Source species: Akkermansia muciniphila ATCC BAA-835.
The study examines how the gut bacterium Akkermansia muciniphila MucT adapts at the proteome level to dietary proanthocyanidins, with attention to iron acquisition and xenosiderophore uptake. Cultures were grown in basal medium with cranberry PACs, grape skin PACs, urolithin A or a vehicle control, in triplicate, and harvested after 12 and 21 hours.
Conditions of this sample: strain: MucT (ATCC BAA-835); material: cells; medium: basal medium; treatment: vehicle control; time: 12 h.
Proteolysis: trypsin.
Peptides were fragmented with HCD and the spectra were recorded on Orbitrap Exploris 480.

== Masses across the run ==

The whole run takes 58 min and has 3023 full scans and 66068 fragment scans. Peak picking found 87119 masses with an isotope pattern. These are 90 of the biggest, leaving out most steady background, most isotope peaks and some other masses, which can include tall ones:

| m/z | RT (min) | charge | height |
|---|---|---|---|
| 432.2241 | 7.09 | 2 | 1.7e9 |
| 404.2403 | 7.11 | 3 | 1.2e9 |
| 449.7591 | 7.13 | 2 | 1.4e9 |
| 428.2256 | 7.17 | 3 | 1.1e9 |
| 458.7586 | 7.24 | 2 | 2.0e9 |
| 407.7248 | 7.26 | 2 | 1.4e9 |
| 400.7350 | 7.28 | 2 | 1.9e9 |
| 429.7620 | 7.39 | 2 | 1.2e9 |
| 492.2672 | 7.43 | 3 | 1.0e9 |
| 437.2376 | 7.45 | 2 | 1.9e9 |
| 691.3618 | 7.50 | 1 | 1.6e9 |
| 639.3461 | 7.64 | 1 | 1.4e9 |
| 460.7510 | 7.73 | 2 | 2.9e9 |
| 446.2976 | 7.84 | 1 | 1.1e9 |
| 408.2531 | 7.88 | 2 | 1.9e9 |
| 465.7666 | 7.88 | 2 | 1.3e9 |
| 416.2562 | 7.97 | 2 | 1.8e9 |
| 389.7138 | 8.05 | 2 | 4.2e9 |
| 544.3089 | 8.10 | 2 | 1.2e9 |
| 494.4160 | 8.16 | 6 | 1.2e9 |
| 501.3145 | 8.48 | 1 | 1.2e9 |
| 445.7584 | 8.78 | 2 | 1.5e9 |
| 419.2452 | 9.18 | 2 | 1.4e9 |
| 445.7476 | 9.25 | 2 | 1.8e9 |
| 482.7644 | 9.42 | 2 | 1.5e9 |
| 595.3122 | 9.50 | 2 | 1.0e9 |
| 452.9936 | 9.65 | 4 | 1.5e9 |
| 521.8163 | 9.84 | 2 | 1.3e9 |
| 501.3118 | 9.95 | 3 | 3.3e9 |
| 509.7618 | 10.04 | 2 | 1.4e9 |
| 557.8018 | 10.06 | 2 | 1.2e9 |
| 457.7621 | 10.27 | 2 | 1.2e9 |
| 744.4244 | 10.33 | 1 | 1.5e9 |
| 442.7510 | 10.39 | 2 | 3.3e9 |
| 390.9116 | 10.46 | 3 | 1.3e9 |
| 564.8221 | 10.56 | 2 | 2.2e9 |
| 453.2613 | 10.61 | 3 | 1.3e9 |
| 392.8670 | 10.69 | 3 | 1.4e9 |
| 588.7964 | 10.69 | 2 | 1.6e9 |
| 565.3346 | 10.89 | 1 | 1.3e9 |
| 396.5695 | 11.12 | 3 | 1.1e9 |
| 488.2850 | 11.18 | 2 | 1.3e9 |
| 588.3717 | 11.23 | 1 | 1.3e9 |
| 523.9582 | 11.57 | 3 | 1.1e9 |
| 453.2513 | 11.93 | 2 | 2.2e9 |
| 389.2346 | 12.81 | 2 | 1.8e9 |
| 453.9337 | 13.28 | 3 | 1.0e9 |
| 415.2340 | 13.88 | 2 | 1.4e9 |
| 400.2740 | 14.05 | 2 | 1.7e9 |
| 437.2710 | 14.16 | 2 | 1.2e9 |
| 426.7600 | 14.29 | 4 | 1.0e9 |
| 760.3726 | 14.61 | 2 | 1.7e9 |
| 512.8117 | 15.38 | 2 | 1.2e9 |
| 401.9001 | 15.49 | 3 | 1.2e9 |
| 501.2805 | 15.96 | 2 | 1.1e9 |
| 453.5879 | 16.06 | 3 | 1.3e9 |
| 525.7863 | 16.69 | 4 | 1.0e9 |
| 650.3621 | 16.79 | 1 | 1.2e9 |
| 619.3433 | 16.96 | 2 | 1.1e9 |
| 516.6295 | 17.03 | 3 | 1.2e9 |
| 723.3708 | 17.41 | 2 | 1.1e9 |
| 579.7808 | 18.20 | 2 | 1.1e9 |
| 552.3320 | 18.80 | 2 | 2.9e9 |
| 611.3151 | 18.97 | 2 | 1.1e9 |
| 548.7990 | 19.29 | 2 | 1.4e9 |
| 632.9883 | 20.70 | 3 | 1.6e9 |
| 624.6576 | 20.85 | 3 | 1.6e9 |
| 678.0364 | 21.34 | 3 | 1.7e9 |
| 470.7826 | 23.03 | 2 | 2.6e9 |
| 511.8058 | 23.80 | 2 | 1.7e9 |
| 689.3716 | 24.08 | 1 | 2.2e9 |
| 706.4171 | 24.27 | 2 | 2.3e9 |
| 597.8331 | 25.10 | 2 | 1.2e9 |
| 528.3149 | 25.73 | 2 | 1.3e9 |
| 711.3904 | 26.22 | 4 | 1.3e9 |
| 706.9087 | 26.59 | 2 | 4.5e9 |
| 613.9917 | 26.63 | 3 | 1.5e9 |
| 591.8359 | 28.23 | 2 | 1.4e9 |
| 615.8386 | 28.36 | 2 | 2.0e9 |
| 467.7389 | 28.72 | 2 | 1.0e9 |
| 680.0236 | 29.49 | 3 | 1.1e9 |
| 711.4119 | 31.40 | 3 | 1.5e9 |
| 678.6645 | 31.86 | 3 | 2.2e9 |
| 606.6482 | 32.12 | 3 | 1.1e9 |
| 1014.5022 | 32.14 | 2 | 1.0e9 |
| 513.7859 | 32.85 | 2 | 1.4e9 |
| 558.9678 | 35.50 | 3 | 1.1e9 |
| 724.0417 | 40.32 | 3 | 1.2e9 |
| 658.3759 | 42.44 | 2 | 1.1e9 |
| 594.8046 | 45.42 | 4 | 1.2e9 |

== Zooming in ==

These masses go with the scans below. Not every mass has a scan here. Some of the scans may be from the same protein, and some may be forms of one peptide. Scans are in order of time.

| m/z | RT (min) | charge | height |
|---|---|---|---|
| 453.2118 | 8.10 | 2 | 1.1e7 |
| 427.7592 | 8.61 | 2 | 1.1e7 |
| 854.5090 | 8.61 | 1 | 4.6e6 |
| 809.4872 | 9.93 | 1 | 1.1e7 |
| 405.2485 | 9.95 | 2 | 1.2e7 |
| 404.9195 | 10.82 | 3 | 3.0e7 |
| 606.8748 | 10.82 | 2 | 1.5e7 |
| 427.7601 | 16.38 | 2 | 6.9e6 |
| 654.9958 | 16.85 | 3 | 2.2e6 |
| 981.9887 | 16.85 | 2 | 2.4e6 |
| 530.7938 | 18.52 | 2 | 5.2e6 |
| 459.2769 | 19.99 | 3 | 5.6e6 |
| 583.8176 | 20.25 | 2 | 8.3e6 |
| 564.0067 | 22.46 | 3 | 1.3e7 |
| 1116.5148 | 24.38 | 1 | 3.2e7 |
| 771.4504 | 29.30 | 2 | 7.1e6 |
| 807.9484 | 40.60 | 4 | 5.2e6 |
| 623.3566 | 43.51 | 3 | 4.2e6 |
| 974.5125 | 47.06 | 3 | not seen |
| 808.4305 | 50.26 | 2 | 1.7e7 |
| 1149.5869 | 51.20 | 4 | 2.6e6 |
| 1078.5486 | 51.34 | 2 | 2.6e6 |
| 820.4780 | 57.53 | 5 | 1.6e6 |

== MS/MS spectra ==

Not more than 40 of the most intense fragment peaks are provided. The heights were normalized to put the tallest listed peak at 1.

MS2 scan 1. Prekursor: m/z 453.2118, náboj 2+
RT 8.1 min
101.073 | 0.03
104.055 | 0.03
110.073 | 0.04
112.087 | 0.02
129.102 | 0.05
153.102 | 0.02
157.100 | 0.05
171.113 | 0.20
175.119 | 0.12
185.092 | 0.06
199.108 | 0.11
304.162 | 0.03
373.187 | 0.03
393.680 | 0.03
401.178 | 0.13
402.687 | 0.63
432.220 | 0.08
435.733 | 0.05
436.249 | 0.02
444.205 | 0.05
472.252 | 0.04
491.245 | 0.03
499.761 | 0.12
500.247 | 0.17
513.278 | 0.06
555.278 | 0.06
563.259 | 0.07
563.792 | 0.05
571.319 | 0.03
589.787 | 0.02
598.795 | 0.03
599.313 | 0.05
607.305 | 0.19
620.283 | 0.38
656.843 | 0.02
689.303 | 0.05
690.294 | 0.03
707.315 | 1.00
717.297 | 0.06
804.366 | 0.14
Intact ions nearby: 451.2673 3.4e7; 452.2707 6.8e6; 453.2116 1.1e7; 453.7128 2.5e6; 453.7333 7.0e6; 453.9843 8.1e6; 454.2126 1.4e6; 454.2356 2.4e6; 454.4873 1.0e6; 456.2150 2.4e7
Plausible peptides: {"TPSGMQER": "almost certain"}
From: Efflux transporter, RND family, MFP subunit (Amuc_1939, B2UNN6)
Interpreted peaks: {"707.315": "y(6)", "402.687": "y(7) 2+", "620.283": "y(5)", "171.113": "a(2)", "804.366": "y(7)", "175.119": "y(1)", "199.108": "b(2)", "432.220": "y(3)", "563.259": "y(4)", "185.092": "internal PS", "689.303": "y(6)-H2O", "444.205": "p-H2O 2+", "393.680": "y(7)-H2O 2+", "304.162": "y(2)", "104.055": "imm M", "690.294": "y(6)-NH3", "112.087": "imm R-NH3"}
Probable second peptide in the scan: RDEVVSQQNSRPSGPR (4+), giving b(3) 401.178, b(4) 500.247, y(5) 513.278, b(5) 599.313

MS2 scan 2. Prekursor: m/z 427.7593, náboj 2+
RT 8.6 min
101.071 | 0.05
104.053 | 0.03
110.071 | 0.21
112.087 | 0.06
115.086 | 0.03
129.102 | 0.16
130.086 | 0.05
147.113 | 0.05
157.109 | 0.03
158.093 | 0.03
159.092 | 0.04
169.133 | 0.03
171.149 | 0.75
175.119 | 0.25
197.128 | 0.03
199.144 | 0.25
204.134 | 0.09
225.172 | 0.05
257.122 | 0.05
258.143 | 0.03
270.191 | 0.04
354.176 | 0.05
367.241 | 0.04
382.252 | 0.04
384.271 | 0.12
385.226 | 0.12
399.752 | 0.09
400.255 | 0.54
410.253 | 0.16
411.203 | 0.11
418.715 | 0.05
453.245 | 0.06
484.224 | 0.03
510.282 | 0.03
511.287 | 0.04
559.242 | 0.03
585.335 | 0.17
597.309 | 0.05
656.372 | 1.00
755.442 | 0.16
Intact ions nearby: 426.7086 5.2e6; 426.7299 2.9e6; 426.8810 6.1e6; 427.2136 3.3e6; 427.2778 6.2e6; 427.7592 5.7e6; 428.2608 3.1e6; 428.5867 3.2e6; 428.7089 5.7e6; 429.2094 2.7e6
Plausible peptides: {"VVAGQPVGK": "almost certain"}
From: Efflux transporter, RND family, MFP subunit (Amuc_1939, B2UNN6)
Interpreted peaks: {"656.372": "y(7)", "171.149": "a(2)", "400.255": "y(4)", "199.144": "b(2)", "585.335": "y(6)", "129.102": "y(1)-H2O", "755.442": "y(8)", "204.134": "y(2)", "101.071": "imm Q", "147.113": "y(1)", "354.176": "internal AGQP", "130.086": "y(1)-NH3", "511.287": "y(5)-NH3", "169.133": "internal PV-CO", "197.128": "internal PV"}

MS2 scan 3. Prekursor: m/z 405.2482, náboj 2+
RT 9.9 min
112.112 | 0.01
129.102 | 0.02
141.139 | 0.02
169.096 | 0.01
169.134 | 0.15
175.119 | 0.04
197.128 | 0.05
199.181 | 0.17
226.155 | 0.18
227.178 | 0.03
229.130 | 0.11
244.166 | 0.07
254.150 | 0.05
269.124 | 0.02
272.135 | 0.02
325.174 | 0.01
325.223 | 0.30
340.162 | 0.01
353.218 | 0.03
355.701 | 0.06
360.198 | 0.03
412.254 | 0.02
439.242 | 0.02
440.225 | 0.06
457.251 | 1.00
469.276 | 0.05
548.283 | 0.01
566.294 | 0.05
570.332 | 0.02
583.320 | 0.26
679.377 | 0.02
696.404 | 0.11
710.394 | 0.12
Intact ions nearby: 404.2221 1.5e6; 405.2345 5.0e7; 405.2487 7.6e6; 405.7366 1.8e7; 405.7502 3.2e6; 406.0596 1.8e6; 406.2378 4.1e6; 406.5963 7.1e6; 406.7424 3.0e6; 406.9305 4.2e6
Plausible peptides: {"IINGPAPK": "almost certain"}
From: Sulfate transporter (Amuc_0840, B2UQD8)
Interpreted peaks: {"583.320": "y(6)", "226.155": "y(2)-H2O", "199.181": "a(2)", "696.404": "y(7)", "244.166": "y(2)", "469.276": "y(5)", "566.294": "y(6)-NH3", "227.178": "b(2)", "412.254": "y(4)", "269.124": "internal NGP", "679.377": "y(7)-NH3", "129.102": "y(1)-H2O", "340.162": "internal NGPA"}

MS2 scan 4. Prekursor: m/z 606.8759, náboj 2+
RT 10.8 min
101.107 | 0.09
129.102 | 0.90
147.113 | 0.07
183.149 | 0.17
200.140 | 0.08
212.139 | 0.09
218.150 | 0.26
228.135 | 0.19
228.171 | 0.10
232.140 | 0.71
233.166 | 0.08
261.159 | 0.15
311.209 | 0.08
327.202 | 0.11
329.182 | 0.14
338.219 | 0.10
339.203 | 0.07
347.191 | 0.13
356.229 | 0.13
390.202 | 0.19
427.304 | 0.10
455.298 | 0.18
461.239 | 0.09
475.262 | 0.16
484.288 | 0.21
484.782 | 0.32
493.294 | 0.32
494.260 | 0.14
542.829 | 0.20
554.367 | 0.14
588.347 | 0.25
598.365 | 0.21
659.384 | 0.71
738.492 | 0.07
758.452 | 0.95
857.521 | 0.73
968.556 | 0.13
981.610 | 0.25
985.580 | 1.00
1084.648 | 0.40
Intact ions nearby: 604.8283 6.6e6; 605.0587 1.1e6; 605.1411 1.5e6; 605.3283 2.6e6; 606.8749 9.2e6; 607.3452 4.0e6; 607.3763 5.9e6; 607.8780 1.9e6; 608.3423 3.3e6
Plausible peptides: {"KVQVVALKDGR": "almost certain"}
From: Efflux transporter, RND family, MFP subunit (Amuc_1939, B2UNN6)
Interpreted peaks: {"985.580": "y(9)", "758.452": "y(7)", "857.521": "y(8)", "659.384": "y(6)", "232.140": "y(2)", "1084.648": "y(10)", "493.294": "y(9) 2+", "484.782": "y(9)-NH3 2+", "588.347": "y(5)", "981.610": "b(9)", "484.288": "y(9)-H2O 2+", "598.365": "p-NH3 2+", "542.829": "y(10) 2+", "228.135": "internal VQ", "455.298": "b(4)", "475.262": "y(4)", "554.367": "b(5)", "356.229": "b(3)", "968.556": "y(9)-NH3", "327.202": "internal VQV", "228.171": "b(2)", "427.304": "a(4)", "338.219": "b(3)-H2O", "101.107": "a(1)", "200.140": "internal VQ-CO", "738.492": "b(7)", "339.203": "b(3)-NH3"}

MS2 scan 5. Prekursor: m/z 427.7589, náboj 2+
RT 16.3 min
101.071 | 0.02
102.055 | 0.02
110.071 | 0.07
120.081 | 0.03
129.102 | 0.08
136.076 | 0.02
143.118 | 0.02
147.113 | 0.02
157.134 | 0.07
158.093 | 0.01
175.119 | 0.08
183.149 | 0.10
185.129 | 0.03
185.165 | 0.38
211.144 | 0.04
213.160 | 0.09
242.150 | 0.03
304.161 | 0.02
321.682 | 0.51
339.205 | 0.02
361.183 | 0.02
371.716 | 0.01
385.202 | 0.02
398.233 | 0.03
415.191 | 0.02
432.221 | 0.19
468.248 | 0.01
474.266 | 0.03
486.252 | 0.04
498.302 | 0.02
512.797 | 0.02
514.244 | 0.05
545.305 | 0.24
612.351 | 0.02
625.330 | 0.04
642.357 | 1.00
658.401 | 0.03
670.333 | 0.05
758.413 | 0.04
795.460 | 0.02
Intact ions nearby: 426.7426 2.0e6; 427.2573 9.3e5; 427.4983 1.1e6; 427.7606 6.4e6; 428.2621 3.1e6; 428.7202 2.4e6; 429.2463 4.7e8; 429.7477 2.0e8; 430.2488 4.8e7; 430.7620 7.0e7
Plausible peptides: {"VIPLQER": "almost certain"}
From: Efflux transporter, RND family, MFP subunit (Amuc_1939, B2UNN6)
Interpreted peaks: {"642.357": "y(5)", "321.682": "y(5) 2+", "185.165": "a(2)", "545.305": "y(4)", "432.221": "y(3)", "183.149": "internal IP-CO", "213.160": "b(2)", "175.119": "y(1)", "211.144": "internal IP", "625.330": "y(5)-NH3", "242.150": "internal LQ", "304.161": "y(2)", "339.205": "internal PLQ", "415.191": "y(3)-NH3", "101.071": "imm Q", "102.055": "imm E", "468.248": "internal PLQE", "158.093": "y(1)-NH3"}

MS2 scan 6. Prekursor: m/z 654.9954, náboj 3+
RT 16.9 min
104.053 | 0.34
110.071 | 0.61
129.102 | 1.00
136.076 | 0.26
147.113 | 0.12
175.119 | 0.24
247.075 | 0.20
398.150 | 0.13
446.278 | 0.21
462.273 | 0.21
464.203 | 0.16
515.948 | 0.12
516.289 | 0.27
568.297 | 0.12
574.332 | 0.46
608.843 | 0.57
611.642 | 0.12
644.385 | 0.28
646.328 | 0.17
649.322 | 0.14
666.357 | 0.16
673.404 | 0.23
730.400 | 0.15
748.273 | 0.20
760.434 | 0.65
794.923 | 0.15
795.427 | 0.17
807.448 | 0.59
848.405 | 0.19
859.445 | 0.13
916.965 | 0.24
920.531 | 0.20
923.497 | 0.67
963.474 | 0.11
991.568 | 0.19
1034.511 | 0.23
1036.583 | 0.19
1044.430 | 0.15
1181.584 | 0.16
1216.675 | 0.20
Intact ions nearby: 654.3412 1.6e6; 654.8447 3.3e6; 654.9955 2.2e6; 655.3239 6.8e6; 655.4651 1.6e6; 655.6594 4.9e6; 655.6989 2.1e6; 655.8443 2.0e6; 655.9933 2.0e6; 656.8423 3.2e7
Plausible peptides: {"MEHASNKEIYSVQATVR": "almost certain"}
From: Acyl-ACP thioesterase (Amuc_1725, B2UMI7)
Interpreted peaks: {"923.497": "y(8)", "760.434": "y(7)", "110.071": "imm H", "574.332": "y(5)", "104.053": "imm M", "136.076": "imm Y", "175.119": "y(1)", "673.404": "y(6)", "446.278": "y(4)", "1036.583": "y(9)", "464.203": "b(8) 2+", "649.322": "p-NH3 3+", "398.150": "b(3)"}

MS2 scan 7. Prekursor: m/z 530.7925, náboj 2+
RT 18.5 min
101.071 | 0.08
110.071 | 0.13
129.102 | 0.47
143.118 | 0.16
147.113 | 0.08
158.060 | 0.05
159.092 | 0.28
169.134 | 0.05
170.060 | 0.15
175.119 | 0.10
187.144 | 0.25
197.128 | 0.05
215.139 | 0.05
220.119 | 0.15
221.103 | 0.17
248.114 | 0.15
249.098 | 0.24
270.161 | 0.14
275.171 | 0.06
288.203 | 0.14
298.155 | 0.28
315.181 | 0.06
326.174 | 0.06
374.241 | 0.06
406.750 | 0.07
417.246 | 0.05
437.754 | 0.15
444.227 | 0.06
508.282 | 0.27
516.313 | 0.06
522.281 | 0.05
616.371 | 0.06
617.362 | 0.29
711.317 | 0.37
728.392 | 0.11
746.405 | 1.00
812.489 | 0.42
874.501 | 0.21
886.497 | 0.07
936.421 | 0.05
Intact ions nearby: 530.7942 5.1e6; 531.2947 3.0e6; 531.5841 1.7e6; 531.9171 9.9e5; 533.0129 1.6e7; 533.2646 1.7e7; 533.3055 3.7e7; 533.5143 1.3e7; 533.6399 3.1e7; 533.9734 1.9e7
Plausible peptides: {"WKETVELR": "almost certain"}
From: Acyl-ACP thioesterase (Amuc_1725, B2UMI7)
Interpreted peaks: {"746.405": "y(6)", "617.362": "y(5)", "159.092": "imm W", "298.155": "b(2)-NH3", "874.501": "y(7)", "437.754": "y(7) 2+", "288.203": "y(2)", "728.392": "y(6)-H2O", "175.119": "y(1)", "444.227": "b(3)", "516.313": "y(4)", "315.181": "b(2)", "522.281": "p-NH3 2+", "417.246": "y(3)"}

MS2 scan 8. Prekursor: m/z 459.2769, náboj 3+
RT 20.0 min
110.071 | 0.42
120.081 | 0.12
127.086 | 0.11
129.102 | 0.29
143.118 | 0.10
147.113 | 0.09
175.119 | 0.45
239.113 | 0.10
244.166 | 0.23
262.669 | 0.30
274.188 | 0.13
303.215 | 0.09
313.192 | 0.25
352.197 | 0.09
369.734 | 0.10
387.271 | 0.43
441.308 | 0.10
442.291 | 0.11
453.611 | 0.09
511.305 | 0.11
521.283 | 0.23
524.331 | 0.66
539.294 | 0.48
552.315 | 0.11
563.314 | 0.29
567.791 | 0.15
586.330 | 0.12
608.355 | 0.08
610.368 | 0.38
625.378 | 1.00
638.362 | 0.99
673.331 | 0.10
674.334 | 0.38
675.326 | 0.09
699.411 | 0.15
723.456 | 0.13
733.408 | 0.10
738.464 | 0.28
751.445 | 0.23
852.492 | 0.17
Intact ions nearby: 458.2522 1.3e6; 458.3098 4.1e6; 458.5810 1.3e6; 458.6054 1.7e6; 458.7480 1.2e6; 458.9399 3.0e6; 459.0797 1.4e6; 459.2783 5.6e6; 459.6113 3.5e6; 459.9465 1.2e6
Plausible peptides: {"RPTPSVITHLVR": "almost certain"}
From: Multidrug-efflux transporter (Amuc_2036, B2UP75)
Interpreted peaks: {"625.378": "y(5)", "638.362": "b(6)", "524.331": "y(4)", "539.294": "b(5)", "175.119": "y(1)", "387.271": "y(3)", "110.071": "imm H", "610.368": "a(6)", "262.669": "y(4) 2+", "738.464": "y(6)", "313.192": "y(5) 2+", "751.445": "b(7)", "521.283": "b(5)-H2O", "852.492": "b(8)", "723.456": "a(7)", "274.188": "y(2)", "369.734": "y(6) 2+", "239.113": "internal TH", "352.197": "internal ITH", "608.355": "y(5)-NH3"}

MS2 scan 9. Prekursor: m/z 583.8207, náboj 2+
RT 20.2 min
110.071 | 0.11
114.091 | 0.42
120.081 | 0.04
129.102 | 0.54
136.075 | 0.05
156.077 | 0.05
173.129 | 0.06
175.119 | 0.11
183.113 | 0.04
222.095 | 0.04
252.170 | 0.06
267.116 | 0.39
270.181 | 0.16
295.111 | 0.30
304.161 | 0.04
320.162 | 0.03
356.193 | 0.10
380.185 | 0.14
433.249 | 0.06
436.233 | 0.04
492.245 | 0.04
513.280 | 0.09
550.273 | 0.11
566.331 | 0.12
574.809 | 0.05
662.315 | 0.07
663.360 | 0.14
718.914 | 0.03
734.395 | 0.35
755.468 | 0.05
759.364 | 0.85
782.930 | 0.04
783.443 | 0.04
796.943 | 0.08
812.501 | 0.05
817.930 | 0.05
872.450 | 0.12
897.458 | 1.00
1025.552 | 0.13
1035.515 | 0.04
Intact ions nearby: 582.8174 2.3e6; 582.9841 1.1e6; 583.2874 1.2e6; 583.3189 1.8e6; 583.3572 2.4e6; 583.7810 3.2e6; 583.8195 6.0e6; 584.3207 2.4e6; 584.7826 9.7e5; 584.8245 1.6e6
Plausible peptides: not identified

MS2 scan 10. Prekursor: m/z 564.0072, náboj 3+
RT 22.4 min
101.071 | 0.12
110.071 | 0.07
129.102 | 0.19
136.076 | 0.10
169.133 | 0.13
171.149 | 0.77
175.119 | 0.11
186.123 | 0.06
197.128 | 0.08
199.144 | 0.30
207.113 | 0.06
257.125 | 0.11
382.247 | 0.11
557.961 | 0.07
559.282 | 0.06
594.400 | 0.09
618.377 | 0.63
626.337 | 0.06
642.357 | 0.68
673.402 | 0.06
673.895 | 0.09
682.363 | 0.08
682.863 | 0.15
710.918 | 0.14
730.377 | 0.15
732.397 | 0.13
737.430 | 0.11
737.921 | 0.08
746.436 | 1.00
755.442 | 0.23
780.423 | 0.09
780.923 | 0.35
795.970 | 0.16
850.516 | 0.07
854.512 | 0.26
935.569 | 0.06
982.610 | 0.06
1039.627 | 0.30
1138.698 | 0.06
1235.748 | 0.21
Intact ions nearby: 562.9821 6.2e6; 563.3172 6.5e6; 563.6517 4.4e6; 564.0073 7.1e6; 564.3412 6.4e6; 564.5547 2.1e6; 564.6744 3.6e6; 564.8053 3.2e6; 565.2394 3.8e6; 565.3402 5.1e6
Relative to scan 2, this peptide measures about 835.50 Da heavier. The peaks in common include that scan's b(2). Moved by the same mass: that scan's y(1) to 982.610 (y(8) here), y(2) to 1039.627 (y(9) here), y(4) to 1235.748 (y(11) here).
Plausible peptides: {"VVAGQPVGKVIPLQER": "almost certain"}
From: Efflux transporter, RND family, MFP subunit (Amuc_1939, B2UNN6)
Interpreted peaks: {"746.436": "y(14) 2+", "171.149": "a(2)", "642.357": "y(5)", "618.377": "y(11) 2+", "199.144": "b(2)", "1039.627": "y(9)", "854.512": "y(7)", "755.442": "y(6)", "1235.748": "y(11)", "795.970": "y(15) 2+", "710.918": "y(13) 2+", "169.133": "internal PV-CO", "101.071": "imm Q", "382.247": "internal PVGK", "175.119": "y(1)", "257.125": "internal AGQ", "737.430": "y(6)-H2O", "594.400": "internal PVGKVI", "673.895": "y(12)-NH3 2+", "197.128": "internal PV", "737.921": "y(14)-NH3 2+", "673.402": "y(12)-H2O 2+", "935.569": "b(10)", "982.610": "y(8)", "1138.698": "y(10)", "186.123": "internal GK"}

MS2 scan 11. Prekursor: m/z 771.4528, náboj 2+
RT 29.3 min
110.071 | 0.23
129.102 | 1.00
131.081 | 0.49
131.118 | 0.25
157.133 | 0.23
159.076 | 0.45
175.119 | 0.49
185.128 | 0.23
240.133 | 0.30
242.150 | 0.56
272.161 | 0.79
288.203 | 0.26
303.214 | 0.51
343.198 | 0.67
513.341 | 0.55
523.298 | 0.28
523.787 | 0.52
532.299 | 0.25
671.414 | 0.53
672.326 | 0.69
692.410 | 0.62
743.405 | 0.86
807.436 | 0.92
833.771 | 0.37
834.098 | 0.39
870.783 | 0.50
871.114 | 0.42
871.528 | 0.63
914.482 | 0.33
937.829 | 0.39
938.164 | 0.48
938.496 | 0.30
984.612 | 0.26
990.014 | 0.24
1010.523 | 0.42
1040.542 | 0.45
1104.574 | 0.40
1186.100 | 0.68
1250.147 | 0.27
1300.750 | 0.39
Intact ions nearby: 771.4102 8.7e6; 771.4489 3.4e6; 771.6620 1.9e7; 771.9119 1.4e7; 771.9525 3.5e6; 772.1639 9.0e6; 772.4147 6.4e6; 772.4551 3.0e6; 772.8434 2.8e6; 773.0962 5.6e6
Plausible peptides: {"LQTNTLSISAPGIVK": "highly likely"}
From: Efflux transporter, RND family, MFP subunit (Amuc_1939, B2UNN6)
Interpreted peaks: {"129.102": "y(1)-H2O", "343.198": "b(3)", "871.528": "y(9)", "242.150": "b(2)", "513.341": "y(5)", "671.414": "y(7)", "1300.750": "y(13)", "984.612": "y(10)"}

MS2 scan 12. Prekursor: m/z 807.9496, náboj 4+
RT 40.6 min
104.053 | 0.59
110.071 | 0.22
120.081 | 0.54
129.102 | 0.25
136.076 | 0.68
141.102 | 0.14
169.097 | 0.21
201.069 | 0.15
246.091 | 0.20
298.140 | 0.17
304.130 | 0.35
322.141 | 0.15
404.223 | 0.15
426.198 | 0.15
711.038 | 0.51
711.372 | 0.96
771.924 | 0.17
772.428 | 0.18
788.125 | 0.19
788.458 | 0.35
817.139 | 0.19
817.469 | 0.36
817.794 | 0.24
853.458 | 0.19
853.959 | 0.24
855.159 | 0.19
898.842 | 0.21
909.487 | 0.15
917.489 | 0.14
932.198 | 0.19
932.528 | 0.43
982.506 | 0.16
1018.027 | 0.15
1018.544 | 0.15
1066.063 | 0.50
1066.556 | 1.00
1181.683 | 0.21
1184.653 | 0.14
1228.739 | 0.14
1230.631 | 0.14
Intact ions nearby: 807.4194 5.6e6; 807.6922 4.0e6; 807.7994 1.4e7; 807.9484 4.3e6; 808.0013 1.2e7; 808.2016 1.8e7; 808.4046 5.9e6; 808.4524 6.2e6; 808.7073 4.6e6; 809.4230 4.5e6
Plausible peptides: {"ASYLTMLSPSVSGKVDKVHPLFNVGEIVLK": "about even"}
From: Efflux transporter, RND family, MFP subunit (Amuc_1939, B2UNN6), if the peptide is right
Interpreted peaks: {"136.076": "imm Y", "104.053": "imm M", "120.081": "imm F", "932.528": "y(26) 3+ isotope", "817.469": "y(23) 3+ isotope", "788.458": "y(22) 3+ isotope", "304.130": "b(3)-H2O", "129.102": "y(1)-H2O", "110.071": "imm H", "1181.683": "y(22) 2+", "932.198": "y(26) 3+", "817.139": "y(23) 3+", "788.125": "y(22) 3+", "322.141": "b(3)", "1228.739": "y(11)"}

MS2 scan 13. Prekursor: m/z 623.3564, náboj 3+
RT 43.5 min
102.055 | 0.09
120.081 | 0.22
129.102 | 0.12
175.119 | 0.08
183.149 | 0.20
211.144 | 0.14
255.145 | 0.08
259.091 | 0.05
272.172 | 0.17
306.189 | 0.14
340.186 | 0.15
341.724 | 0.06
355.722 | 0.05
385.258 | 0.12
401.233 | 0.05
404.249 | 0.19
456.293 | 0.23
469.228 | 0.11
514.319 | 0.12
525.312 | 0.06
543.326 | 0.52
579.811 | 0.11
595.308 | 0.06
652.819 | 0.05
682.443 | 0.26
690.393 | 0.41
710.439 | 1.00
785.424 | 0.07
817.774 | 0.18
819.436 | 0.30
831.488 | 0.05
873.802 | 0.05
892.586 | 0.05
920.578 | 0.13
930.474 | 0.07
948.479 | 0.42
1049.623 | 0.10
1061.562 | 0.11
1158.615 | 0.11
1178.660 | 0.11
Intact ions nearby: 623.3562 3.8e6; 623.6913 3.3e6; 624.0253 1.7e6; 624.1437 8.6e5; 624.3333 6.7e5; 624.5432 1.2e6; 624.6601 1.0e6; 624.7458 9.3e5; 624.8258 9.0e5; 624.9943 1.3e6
Plausible peptides: {"MIRIPVPLEEFSALPR": "almost certain"}
From: Efflux transporter, RND family, MFP subunit (Amuc_1939, B2UNN6)
Interpreted peaks: {"710.439": "b(6)", "543.326": "y(5)", "948.479": "y(8)", "690.393": "y(6)", "819.436": "y(7)", "682.443": "a(6)", "456.293": "y(4)", "120.081": "imm F", "183.149": "internal IP-CO", "404.249": "b(7) 2+", "272.172": "y(2)", "340.186": "internal PLE", "306.189": "b(5) 2+", "211.144": "internal IP", "920.578": "b(8)", "514.319": "b(4)", "385.258": "y(3)", "1061.562": "y(9)", "1158.615": "y(10)", "579.811": "y(10) 2+", "1178.660": "b(10)", "469.228": "internal PLEE", "1049.623": "b(9)", "102.055": "imm E", "175.119": "y(1)", "255.145": "y(2)-NH3", "930.474": "y(8)-H2O", "525.312": "b(9) 2+", "259.091": "internal EE", "401.233": "b(3)", "892.586": "a(8)", "355.722": "b(6) 2+"}

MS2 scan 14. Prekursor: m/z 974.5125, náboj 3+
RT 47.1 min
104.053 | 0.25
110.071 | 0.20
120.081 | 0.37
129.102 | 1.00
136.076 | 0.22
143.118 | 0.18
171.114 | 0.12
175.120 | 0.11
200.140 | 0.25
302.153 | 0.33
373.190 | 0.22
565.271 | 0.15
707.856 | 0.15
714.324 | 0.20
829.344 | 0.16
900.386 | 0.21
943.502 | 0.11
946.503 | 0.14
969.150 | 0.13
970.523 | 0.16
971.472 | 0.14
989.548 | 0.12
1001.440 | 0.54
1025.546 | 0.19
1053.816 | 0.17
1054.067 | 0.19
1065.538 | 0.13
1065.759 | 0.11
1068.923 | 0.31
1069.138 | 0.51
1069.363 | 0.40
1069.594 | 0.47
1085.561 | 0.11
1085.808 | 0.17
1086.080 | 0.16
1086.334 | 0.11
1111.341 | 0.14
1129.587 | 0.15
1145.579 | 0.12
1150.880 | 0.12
Plausible peptides: no reliable match

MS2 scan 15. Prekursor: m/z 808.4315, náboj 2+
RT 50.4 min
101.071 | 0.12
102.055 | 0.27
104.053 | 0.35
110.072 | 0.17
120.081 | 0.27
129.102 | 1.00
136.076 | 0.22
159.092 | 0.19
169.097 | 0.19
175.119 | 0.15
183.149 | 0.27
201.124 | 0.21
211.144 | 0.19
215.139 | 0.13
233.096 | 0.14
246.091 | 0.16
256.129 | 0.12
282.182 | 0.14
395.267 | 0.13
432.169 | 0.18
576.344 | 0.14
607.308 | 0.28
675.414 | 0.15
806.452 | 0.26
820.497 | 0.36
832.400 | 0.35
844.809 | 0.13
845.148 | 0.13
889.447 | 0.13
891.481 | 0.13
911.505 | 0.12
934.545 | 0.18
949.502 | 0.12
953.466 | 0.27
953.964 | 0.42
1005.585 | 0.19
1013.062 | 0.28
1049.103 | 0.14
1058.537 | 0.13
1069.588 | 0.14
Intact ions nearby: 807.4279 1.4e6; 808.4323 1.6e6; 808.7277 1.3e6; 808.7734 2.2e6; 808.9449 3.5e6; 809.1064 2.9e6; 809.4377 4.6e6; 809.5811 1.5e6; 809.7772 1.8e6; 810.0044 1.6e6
Plausible peptides: none found

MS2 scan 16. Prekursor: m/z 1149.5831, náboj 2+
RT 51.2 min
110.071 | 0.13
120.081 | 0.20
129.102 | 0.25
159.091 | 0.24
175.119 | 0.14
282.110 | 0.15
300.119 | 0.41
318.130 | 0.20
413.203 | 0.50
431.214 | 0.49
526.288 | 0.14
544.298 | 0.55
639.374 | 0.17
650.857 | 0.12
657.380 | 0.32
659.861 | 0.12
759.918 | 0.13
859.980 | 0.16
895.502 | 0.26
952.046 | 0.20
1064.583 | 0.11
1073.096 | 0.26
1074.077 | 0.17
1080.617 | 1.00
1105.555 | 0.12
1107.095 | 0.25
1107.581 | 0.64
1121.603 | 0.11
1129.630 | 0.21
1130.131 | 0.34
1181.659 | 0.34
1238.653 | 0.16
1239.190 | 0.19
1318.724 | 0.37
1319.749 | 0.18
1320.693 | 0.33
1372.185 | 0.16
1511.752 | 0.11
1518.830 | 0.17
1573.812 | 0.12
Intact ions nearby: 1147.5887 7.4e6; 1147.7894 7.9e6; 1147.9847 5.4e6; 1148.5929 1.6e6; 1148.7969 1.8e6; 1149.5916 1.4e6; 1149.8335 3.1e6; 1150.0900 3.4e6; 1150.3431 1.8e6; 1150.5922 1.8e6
Plausible peptides: unassigned

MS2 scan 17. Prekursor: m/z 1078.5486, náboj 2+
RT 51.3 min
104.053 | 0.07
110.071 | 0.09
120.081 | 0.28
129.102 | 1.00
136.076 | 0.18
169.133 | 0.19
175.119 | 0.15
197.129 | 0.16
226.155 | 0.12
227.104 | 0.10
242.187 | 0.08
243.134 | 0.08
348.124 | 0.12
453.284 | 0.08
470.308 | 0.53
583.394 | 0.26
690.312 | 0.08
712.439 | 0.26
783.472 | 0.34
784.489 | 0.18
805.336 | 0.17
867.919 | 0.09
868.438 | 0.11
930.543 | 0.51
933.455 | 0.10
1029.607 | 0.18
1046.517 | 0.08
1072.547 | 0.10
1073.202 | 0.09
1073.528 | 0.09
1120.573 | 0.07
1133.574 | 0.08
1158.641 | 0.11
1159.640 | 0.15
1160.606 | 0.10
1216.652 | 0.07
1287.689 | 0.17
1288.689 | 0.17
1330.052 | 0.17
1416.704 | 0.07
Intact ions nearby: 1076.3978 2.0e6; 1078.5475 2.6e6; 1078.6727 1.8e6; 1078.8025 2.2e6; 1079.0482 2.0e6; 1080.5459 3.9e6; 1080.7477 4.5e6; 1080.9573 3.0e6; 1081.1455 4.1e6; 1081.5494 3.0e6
Plausible peptides: unidentified

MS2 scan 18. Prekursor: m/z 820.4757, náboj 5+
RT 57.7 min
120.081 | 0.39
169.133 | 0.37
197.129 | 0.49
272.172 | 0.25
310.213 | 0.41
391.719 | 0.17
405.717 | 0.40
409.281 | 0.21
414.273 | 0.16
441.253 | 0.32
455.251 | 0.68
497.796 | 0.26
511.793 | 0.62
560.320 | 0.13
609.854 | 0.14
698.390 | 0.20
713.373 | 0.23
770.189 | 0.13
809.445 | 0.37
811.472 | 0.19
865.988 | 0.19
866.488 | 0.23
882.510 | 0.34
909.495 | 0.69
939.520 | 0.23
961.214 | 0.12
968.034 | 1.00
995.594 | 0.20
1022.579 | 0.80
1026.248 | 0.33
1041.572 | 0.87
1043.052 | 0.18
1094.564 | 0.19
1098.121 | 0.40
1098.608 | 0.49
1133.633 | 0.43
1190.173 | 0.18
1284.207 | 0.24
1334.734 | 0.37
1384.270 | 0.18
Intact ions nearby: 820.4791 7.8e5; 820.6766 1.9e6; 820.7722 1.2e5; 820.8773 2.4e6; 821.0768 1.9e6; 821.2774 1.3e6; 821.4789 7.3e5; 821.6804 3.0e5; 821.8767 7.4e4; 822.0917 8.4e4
Plausible peptides: no reliable match

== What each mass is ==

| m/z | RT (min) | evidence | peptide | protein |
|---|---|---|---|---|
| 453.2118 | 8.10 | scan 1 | TPSGMQER | Efflux transporter, RND family, MFP subunit (B2UNN6) |
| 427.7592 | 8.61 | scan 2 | VVAGQPVGK | Efflux transporter, RND family, MFP subunit (B2UNN6) |
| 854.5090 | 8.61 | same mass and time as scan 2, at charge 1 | VVAGQPVGK | Efflux transporter, RND family, MFP subunit (B2UNN6) |
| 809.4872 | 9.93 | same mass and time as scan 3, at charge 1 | IINGPAPK | Sulfate transporter (B2UQD8) |
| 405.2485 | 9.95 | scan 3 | IINGPAPK | Sulfate transporter (B2UQD8) |
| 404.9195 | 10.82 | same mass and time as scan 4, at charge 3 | KVQVVALKDGR | Efflux transporter, RND family, MFP subunit (B2UNN6) |
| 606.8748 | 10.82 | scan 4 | KVQVVALKDGR | Efflux transporter, RND family, MFP subunit (B2UNN6) |
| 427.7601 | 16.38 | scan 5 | VIPLQER | Efflux transporter, RND family, MFP subunit (B2UNN6) |
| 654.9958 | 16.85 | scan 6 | MEHASNKEIYSVQATVR | Acyl-ACP thioesterase (B2UMI7) |
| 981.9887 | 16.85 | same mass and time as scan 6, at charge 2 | MEHASNKEIYSVQATVR | Acyl-ACP thioesterase (B2UMI7) |
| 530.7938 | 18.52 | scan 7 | WKETVELR | Acyl-ACP thioesterase (B2UMI7) |
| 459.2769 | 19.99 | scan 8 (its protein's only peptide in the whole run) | RPTPSVITHLVR | Multidrug-efflux transporter (B2UP75) (rests on one peptide) |
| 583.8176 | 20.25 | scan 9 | not assigned | - |
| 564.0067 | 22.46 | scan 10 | VVAGQPVGKVIPLQER | Efflux transporter, RND family, MFP subunit (B2UNN6) |
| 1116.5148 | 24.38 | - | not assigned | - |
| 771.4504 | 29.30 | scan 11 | LQTNTLSISAPGIVK | Efflux transporter, RND family, MFP subunit (B2UNN6) |
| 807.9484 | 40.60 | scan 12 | ASYLTMLSPSVSGKVDKVHPLFNVGEIVLK (uncertain) | Efflux transporter, RND family, MFP subunit (B2UNN6), if the peptide is right |
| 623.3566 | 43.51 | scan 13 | MIRIPVPLEEFSALPR | Efflux transporter, RND family, MFP subunit (B2UNN6) |
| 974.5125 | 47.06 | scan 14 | not assigned | - |
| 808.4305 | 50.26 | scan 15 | not assigned | - |
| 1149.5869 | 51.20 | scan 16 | not assigned | - |
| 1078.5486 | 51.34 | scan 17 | not assigned | - |
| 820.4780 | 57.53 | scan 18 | not assigned | - |

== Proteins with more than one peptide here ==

- Scans 1, 2, 4, 5, 10, 11 and 13: 7 peptides of Efflux transporter, RND family, MFP subunit (Amuc_1939, B2UNN6). These scans cover residues 56-70, 209-240 and 336-354 of its 370 residues. Scan 12 may belong here too.
- Scans 6 and 7: 2 peptides of Acyl-ACP thioesterase (Amuc_1725, B2UMI7). These scans cover residues 1-17 and 76-83 of its 249 residues.